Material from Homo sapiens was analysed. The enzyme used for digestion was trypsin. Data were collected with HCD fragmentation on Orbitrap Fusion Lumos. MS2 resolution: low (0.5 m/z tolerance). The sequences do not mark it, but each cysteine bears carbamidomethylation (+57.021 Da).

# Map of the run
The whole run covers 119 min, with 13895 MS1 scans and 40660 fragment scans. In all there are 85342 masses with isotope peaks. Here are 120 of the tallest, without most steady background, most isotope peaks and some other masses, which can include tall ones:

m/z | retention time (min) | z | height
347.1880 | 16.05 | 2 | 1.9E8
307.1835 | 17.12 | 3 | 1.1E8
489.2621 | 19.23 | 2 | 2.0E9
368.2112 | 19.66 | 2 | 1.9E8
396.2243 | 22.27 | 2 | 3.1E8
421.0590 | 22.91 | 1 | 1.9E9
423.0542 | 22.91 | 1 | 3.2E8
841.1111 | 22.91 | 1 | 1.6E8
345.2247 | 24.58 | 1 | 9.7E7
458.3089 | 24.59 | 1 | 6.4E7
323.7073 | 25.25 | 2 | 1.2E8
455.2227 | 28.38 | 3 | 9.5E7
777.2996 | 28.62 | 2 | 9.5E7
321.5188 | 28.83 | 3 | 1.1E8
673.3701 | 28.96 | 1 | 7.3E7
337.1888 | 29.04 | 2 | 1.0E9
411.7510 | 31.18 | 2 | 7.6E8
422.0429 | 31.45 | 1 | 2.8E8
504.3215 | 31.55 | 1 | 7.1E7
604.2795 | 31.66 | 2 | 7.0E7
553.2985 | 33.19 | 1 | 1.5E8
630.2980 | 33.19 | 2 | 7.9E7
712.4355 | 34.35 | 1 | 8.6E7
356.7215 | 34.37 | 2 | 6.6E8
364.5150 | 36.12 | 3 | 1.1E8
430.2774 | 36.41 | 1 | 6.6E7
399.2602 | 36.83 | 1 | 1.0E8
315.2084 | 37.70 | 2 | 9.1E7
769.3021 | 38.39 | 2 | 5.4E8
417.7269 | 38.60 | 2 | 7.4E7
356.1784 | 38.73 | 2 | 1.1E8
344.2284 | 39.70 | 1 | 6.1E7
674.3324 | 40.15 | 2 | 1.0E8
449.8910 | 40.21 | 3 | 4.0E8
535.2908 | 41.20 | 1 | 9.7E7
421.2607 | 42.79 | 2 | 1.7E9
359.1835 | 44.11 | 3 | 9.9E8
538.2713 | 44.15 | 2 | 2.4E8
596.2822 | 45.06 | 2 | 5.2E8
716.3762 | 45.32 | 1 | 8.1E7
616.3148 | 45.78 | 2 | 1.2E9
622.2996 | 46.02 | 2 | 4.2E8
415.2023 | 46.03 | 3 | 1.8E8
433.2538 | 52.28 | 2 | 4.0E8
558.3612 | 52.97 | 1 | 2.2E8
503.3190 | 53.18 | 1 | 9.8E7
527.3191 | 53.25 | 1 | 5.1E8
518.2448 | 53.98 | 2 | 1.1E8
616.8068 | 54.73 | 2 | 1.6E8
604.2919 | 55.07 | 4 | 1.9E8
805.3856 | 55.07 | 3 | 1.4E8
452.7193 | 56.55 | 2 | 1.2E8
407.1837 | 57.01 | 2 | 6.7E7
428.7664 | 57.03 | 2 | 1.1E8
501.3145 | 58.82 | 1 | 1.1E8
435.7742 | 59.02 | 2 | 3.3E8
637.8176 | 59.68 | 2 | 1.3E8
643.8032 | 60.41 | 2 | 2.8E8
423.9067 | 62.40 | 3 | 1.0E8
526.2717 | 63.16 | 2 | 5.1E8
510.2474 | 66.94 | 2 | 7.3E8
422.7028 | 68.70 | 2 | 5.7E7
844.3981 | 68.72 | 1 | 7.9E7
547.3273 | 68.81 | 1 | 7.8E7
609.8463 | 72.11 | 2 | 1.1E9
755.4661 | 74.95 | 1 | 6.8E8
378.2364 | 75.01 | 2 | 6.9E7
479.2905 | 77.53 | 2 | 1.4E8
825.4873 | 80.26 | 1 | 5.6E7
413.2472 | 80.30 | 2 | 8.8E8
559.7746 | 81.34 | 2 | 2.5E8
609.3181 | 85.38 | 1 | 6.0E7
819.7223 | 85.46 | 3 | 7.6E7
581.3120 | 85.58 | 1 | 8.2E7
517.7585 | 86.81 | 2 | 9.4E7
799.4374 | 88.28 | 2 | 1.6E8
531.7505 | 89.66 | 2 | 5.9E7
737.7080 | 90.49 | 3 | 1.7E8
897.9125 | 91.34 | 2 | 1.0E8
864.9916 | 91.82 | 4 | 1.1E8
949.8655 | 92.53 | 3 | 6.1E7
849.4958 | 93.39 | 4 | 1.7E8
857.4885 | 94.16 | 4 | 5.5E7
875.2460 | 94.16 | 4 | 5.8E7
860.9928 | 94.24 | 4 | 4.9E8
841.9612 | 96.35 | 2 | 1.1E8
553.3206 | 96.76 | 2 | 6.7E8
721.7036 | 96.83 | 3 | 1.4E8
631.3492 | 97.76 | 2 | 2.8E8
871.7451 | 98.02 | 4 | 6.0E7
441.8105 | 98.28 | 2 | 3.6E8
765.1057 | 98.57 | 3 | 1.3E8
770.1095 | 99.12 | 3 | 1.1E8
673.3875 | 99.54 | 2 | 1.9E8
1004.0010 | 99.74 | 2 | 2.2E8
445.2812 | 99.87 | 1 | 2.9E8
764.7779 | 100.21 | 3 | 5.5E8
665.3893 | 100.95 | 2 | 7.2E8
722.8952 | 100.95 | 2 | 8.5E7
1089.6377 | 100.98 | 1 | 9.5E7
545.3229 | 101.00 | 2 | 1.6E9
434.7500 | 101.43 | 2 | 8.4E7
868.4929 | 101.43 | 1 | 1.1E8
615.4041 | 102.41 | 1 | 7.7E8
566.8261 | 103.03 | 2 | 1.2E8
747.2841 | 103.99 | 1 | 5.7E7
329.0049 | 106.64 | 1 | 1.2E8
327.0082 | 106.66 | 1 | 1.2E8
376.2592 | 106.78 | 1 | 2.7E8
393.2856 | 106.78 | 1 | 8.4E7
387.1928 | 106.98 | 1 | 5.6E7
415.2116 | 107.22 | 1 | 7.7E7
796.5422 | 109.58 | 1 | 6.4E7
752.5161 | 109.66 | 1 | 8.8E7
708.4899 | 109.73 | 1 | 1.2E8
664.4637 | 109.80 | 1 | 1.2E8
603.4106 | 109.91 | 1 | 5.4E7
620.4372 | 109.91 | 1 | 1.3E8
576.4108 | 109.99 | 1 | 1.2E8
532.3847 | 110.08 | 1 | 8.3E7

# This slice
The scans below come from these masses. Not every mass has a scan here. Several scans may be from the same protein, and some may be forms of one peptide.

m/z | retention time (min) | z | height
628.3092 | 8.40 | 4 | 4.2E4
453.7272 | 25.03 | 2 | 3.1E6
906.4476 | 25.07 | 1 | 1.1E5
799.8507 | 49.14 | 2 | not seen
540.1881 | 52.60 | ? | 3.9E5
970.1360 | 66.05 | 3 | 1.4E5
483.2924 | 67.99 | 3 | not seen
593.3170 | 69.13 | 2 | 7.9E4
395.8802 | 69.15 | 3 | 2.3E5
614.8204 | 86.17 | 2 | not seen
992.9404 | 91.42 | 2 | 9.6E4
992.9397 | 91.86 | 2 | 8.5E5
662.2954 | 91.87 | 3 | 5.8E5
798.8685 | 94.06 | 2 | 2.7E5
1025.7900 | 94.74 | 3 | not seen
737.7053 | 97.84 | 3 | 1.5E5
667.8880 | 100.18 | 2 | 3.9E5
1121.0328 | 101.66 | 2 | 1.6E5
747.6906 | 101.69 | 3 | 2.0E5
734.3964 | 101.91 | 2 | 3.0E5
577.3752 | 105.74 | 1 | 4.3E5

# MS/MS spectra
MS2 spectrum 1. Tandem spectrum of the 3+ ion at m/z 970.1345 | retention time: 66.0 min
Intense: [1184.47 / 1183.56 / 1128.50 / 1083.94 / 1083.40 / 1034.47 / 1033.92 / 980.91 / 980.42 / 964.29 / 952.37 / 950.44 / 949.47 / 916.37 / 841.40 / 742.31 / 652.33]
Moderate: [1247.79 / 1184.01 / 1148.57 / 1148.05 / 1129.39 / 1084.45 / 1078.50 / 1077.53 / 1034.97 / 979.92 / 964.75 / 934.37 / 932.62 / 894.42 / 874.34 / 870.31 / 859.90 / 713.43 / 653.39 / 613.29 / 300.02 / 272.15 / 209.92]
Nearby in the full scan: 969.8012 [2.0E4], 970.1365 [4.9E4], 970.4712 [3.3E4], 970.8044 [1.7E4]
Top candidate: not identified

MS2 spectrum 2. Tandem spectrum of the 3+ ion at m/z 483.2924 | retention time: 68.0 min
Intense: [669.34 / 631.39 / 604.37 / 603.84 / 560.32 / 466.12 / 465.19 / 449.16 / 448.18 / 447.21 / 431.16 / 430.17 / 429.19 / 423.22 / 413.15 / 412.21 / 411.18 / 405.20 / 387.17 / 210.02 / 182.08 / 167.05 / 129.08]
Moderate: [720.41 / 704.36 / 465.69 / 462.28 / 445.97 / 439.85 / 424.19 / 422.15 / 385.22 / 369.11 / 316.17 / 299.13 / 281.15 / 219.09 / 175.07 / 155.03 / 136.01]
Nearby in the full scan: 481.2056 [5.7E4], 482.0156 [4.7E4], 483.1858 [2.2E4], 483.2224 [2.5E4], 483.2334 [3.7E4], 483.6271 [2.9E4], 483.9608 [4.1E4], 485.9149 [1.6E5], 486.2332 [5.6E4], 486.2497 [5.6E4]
Top candidate: LKEVFSIAGTVKR (0.90)
Source protein: Myelin expression factor 2 (MYEF2, Q9P2K5)
Annotation: y_1 (175.07), y_6^2+ (316.17), y_3-NH3 (385.22), y_5 (560.32), y_11^2+ (603.84), y_6 (631.39), b_6 (704.36)

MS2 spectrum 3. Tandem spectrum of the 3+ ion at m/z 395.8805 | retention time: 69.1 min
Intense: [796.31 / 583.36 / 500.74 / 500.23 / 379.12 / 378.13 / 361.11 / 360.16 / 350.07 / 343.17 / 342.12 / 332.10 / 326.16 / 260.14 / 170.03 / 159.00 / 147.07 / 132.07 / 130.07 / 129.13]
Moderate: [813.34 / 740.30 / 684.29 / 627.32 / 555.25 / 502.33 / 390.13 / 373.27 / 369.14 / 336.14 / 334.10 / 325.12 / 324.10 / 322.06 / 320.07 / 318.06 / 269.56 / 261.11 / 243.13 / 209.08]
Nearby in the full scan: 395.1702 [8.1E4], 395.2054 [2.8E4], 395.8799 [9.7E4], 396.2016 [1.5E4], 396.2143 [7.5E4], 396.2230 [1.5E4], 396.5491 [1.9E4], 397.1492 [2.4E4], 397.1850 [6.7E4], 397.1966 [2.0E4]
Top candidate: WRPDEEILK (0.99)
Source protein: RNA-binding protein RO60 (RO60, P10155)
Annotation: y_1-H2O (129.13), y_1 (147.07), Imm-W (159.00), y_2 (260.14), b_2-H2O (325.12), b_2-NH3 (326.16), b_2 (343.17), y_3 (373.27), parent-H2O^3+ (390.13), y_8^2+ (500.23), y_4 (502.33), b_4 (555.25), b_5 (684.29), b_6 (813.34)

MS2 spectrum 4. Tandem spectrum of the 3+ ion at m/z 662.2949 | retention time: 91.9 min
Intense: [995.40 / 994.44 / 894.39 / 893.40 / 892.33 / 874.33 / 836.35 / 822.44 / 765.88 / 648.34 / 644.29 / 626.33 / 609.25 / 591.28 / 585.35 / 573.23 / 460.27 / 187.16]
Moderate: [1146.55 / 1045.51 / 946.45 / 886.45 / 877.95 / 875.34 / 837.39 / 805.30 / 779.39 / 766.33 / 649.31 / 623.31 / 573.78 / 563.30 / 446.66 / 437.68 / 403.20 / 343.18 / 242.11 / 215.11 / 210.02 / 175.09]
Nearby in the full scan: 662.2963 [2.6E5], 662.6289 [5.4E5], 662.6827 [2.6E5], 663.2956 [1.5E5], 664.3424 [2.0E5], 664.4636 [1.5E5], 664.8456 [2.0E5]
Top candidate: LGGGMGSMNSVTGGMGMGLDR (0.99)
Source protein: a variant or close relative of Myelin expression factor 2 (MYEF2, Q9P2K5)
Annotation: y_1 (175.09), y_3 (403.20), b_10-H2O^2+ (437.68), b_10^2+ (446.66), y_4 (460.27), y_5 (591.28), y_6 (648.34), y_6 isotope (649.31), y_7 (779.39), b_9 (805.30), y_8 (836.35), y_8 isotope (837.39), b_10-H2O (874.33), b_10 (892.33), y_9 (893.40), y_9 isotope (894.39), y_10 (994.44), y_10 isotope (995.40)

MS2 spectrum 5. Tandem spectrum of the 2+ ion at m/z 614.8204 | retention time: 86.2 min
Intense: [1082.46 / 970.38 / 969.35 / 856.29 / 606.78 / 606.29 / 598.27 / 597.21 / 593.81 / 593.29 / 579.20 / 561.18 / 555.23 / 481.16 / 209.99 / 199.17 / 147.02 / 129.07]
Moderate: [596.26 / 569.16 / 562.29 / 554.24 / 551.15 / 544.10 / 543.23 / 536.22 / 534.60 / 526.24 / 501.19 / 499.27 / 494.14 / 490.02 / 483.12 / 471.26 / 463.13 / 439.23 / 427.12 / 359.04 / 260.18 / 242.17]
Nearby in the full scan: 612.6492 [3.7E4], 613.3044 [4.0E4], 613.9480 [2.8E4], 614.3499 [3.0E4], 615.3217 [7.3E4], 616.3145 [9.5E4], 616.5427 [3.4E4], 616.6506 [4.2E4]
Top candidate: [Carbamyl]-WRPDEEILK (0.30)
Source protein: RNA-binding protein RO60 (RO60, P10155), if the peptide is right
Annotation: y_1-H2O (129.07), y_1 (147.02), y_2-H2O (242.17), y_2 (260.18), b_3 (483.12), parent-NH3^2+ (606.78), b_6 (856.29), b_7 (969.35), b_7 isotope (970.38), b_8 (1082.46)

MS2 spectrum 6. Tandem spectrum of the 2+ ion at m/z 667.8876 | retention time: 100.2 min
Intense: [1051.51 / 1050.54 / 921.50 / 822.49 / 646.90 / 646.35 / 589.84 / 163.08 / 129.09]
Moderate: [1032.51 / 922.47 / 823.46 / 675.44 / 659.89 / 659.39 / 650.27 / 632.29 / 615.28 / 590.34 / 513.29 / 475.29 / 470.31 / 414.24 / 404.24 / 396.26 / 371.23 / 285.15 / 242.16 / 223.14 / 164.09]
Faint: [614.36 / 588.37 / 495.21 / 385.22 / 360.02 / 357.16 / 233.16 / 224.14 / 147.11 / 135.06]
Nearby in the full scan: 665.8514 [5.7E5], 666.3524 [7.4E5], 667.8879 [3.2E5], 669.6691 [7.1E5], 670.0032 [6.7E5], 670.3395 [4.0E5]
Top candidate: [Carbamyl]-LKEVFSIAGTVK (0.85)
Source protein: Myelin expression factor 2 (MYEF2, Q9P2K5)
Annotation: a_1 (129.09), y_1 (147.11), b_2 (285.15), b_3-H2O (396.26), y_4 (404.24), b_3 (414.24), y_5 (475.29), b_4-H2O (495.21), b_4 (513.29), y_6 (588.37), y_11^2+ (589.84), a_5 (632.29), y_7 (675.44), y_8 (822.49), y_8 isotope (823.46), y_9 (921.50), y_9 isotope (922.47), y_10-H2O (1032.51), y_10 (1050.54), y_10 isotope (1051.51)

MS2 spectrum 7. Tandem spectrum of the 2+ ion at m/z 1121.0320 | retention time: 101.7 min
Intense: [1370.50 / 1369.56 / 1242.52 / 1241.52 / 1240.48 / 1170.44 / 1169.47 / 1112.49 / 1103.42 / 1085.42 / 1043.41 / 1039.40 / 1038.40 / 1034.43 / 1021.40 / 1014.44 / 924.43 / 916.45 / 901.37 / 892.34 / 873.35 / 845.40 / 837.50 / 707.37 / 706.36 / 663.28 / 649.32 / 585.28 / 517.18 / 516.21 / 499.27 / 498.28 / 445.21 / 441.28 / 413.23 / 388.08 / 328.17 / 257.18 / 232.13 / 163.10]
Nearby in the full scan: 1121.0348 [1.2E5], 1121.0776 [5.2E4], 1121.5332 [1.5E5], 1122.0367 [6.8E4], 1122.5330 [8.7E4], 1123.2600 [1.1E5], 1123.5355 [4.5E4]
Top candidate: [Carbamyl]-IGGGIGFGGLEAMNSMGGFGGVGR (0.85)
Source protein: Myelin expression factor 2 (MYEF2, Q9P2K5)
Annotation: y_2 (232.13), b_4 (328.17), y_4 (388.08), a_5 (413.23), b_5 (441.28), y_5 (445.21), b_6 (498.28), b_6 isotope (499.27), y_12^2+ (585.28), y_7 (649.32), y_8 (706.36), y_8 isotope (707.37), y_9 (837.50), y_19^2+ (901.37), y_10 (924.43), y_22^2+ (1014.44), y_11 (1038.40), y_11 isotope (1039.40), y_12 (1169.47), y_12 isotope (1170.44), y_13 (1240.48), y_13 isotope (1241.52), y_14 (1369.56), y_14 isotope (1370.50)

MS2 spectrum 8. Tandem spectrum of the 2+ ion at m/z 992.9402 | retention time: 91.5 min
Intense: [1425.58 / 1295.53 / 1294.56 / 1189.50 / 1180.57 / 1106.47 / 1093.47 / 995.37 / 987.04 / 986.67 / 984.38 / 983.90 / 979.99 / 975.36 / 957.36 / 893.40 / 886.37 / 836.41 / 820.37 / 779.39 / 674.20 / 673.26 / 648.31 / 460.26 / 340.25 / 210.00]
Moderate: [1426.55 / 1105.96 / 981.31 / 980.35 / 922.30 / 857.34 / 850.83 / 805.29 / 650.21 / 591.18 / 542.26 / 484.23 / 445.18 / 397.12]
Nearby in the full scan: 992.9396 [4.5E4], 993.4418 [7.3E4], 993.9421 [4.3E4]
Same neutral mass as scan 4, at another charge and at about the same time. Recurring here: scan 4's b_9, y_4, y_6, y_7, y_8 and y_9.
Top candidate: LGGGMGSMNSVTGGMGMGLDR (0.99)
Source protein: a variant or close relative of Myelin expression factor 2 (MYEF2, Q9P2K5)
Annotation: a_6 (445.18), y_4 (460.26), b_7-H2O (542.26), y_5 or y_12^2+ (591.18), y_6 (648.31), b_8-H2O (673.26), y_7 (779.39), b_9 (805.29), y_8 (836.41), y_17^2+ (850.83), y_9 (893.40), parent-H2O^2+ (983.90), y_11 (1093.47), y_12 (1180.57), b_14-NH3 (1189.50), y_13 (1294.56), y_13 isotope (1295.53), y_14 (1425.58), y_14 isotope (1426.55)

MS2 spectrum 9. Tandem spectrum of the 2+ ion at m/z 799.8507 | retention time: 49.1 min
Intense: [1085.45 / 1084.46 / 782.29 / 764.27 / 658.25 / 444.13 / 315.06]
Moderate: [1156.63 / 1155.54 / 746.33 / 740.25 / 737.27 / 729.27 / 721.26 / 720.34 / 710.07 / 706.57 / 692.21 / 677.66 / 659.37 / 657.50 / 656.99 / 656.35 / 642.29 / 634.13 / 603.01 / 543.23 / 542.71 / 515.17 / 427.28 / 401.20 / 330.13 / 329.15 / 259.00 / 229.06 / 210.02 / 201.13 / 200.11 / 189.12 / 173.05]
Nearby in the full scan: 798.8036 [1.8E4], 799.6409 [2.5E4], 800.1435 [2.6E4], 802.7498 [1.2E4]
Top candidate: [Carbamyl]-AAEEAPEEAPEDAAR (0.35)
Source protein: Protein lin-28 homolog A (LIN28A, Q9H9Z2), if the peptide is right
Annotation: y_2-NH3 (229.06), b_3 (315.06), b_4 (444.13), b_5 (515.17), y_10^2+ (542.71), y_6 (658.25), y_6 isotope (659.37), y_7 (729.27), y_10 (1084.46), y_10 isotope (1085.45), y_11 (1155.54), y_11 isotope (1156.63)

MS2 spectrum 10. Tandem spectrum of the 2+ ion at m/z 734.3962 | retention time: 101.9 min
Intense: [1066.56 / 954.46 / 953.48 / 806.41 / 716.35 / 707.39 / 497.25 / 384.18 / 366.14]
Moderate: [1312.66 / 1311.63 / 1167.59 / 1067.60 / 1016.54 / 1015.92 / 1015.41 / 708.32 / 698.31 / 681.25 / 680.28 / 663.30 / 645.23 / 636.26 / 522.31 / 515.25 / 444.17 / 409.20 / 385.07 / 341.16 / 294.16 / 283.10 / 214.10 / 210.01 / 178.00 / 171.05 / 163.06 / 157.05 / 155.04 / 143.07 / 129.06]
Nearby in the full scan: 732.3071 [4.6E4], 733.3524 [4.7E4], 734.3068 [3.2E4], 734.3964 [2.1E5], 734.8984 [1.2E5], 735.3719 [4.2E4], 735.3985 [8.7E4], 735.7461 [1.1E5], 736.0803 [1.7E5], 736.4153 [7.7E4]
Top candidate: [Carbamyl]-LGSTIFVANLDFK (0.85)
Source protein: Myelin expression factor 2 (MYEF2, Q9P2K5)
Annotation: a_1 or y_1-H2O (129.06), b_1 (157.05), b_2 (214.10), b_3-H2O (283.10), y_2 (294.16), b_4-H2O (384.18), b_4-H2O isotope (385.07), y_3 (409.20), b_5-H2O (497.25), b_5 (515.25), y_4 (522.31), y_5 (636.26), y_6 (707.39), y_6 isotope (708.32), y_7 (806.41), y_8 (953.48), y_8 isotope (954.46), y_9 (1066.56), y_9 isotope (1067.60), y_10 (1167.59), y_12 (1311.63), y_12 isotope (1312.66)

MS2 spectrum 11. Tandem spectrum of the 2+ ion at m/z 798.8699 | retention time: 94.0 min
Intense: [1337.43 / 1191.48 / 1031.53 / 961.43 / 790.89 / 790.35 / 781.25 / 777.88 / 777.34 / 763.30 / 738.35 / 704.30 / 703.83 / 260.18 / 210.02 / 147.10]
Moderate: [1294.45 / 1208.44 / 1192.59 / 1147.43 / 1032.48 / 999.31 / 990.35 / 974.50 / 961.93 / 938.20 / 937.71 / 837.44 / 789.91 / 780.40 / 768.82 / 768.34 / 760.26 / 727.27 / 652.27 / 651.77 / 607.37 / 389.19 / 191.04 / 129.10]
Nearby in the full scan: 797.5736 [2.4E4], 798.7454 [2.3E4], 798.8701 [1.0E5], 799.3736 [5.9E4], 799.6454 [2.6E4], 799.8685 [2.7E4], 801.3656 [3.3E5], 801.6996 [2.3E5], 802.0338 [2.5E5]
Top candidate: [Carbamyl]-FSQCGHVMFAEIK (0.85)
Source protein: Myelin expression factor 2 (MYEF2, Q9P2K5)
Annotation: y_1-H2O (129.10), y_1 (147.10), b_1 (191.04), y_2 (260.18), y_3 (389.19), y_5 (607.37), y_12^2+ (703.83), y_6 (738.35), b_6 (760.26), parent-H2O^2+ (789.91), y_7 (837.44), y_8 (974.50), b_8 (990.35), y_9 (1031.53), y_9 isotope (1032.48), y_10 or b_10-NH3 (1191.48), b_10 (1208.44), b_11 (1337.43)

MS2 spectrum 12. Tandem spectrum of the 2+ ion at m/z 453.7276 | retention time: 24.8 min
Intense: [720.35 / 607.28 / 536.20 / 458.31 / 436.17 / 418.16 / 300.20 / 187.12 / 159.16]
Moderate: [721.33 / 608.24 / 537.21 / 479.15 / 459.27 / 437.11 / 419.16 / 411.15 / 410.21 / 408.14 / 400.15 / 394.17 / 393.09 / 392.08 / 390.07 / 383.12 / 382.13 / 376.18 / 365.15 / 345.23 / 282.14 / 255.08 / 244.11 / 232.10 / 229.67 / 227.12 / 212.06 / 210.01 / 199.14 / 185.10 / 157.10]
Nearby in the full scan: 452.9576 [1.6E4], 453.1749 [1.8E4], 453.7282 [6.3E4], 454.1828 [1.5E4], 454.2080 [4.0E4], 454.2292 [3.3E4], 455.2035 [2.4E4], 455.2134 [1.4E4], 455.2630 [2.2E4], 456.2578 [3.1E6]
Top candidate: EGLSKCGR (0.90)
Source protein: N-lysine methyltransferase SMYD2 (SMYD2, Q9NRG4)
Annotation: y_1-H2O (157.10), a_2 (159.16), b_2 (187.12), y_2 (232.10), b_3-H2O (282.14), b_3 (300.20), y_3 (392.08), y_5 (607.28), y_5 isotope (608.24), y_6 (720.35), y_6 isotope (721.33)

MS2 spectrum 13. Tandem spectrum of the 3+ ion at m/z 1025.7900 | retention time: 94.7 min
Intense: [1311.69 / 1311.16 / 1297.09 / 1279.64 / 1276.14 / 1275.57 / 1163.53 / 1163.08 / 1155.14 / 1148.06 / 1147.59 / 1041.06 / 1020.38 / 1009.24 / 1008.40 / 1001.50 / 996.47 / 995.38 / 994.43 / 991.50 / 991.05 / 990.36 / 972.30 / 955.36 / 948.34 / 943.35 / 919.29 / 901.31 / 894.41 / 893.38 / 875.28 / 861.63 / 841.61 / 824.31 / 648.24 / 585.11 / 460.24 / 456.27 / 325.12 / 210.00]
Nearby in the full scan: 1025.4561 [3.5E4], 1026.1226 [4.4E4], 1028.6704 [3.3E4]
Top candidate: IGSSNM[Oxidation]GPVGSGISGGMGSMNSVTGGMGMGLDR with an M+1 precursor (0.30); alternatively IGSSNMGPVGSGISGGMGSM[Oxidation]NSVTGGMGMGLDR with an M+1 precursor (0.15); alternatively IGSSNMGPVGSGISGGM[Oxidation]GSMNSVTGGMGMGLDR with an M+1 precursor (0.15)
Too few site-determining ions to place the modification firmly.
Source protein: Myelin expression factor 2 (MYEF2, Q9P2K5), if the peptide is right
Annotation, assuming the first: y_6^2+ (325.12), y_4 (460.24), y_6 (648.24), y_9 (893.38), b_21^2+ (948.34), y_10 (994.43), y_10 isotope (995.38), y_21^2+ (1008.40), b_23^2+ (1041.06)

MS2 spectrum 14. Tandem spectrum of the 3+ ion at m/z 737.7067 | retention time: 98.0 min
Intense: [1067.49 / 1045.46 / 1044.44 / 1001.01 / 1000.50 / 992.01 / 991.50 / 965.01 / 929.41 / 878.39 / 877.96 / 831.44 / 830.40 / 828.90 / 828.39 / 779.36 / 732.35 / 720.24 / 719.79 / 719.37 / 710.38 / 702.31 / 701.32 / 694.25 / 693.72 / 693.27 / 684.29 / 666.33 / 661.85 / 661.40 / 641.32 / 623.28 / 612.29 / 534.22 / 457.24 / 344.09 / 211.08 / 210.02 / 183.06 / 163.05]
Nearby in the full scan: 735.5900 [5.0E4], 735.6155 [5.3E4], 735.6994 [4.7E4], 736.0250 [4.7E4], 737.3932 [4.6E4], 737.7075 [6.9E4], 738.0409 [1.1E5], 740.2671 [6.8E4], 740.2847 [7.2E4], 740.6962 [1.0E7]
Top candidate: GGDDLGTEIANTLYRIFNNK (0.60)
Source protein: Exosome complex component RRP42 (EXOSC7, Q15024), if the peptide is right
Annotation: y_8^2+ (534.22), y_16^3+ (623.28), y_17^3+ (661.40), y_15^2+ (877.96), b_10 (929.41), y_17^2+ (991.50), y_8 (1067.49)

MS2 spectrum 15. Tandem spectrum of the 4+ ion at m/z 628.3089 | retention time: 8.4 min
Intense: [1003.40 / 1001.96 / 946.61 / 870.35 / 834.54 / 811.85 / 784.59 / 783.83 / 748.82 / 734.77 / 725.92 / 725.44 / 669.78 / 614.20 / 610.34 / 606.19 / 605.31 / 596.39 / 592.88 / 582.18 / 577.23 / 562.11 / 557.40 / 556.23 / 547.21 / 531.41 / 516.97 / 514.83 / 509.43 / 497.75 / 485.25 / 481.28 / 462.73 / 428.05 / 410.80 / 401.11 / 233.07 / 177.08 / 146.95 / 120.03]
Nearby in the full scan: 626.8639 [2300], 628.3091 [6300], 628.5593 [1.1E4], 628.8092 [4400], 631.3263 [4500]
Top candidate: unidentified

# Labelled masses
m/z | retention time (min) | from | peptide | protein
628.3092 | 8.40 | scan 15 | no label | -
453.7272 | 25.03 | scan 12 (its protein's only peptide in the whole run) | EGLSKCGR | SMYD2 (rests on one peptide)
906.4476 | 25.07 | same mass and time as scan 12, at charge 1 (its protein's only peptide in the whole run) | EGLSKCGR | SMYD2 (rests on one peptide)
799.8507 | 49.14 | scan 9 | [Carbamyl]-AAEEAPEEAPEDAAR (only a guess) | LIN28A, if the peptide is right
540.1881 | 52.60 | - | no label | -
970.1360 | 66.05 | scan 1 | no label | -
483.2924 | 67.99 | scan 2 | LKEVFSIAGTVKR | MYEF2
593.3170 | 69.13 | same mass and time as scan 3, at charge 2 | WRPDEEILK | RO60
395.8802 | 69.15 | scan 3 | WRPDEEILK | RO60
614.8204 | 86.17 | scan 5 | [Carbamyl]-WRPDEEILK (only a guess) | RO60, if the peptide is right
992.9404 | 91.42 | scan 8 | LGGGMGSMNSVTGGMGMGLDR | a variant or close relative of MYEF2
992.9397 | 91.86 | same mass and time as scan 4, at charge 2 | LGGGMGSMNSVTGGMGMGLDR | a variant or close relative of MYEF2
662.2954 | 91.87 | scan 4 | LGGGMGSMNSVTGGMGMGLDR | a variant or close relative of MYEF2
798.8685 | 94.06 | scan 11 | [Carbamyl]-FSQCGHVMFAEIK | MYEF2
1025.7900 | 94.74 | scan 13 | IGSSNM[Oxidation]GPVGSGISGGMGSMNSVTGGMGMGLDR with an M+1 precursor (only a guess) | MYEF2, if the peptide is right
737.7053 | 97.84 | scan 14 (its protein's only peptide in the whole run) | GGDDLGTEIANTLYRIFNNK (uncertain) | EXOSC7, if the peptide is right (rests on one peptide)
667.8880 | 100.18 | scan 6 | [Carbamyl]-LKEVFSIAGTVK | MYEF2
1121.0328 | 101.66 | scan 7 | [Carbamyl]-IGGGIGFGGLEAMNSMGGFGGVGR | MYEF2
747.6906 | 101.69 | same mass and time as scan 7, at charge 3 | [Carbamyl]-IGGGIGFGGLEAMNSMGGFGGVGR | MYEF2
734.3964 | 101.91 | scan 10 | [Carbamyl]-LGSTIFVANLDFK | MYEF2
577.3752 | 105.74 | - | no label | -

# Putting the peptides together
- Scans 2, 4, 6, 7, 8, 10 and 11: 6 peptides of Myelin expression factor 2 (MYEF2, Q9P2K5) or of its close relatives. Scan 13 may belong here too.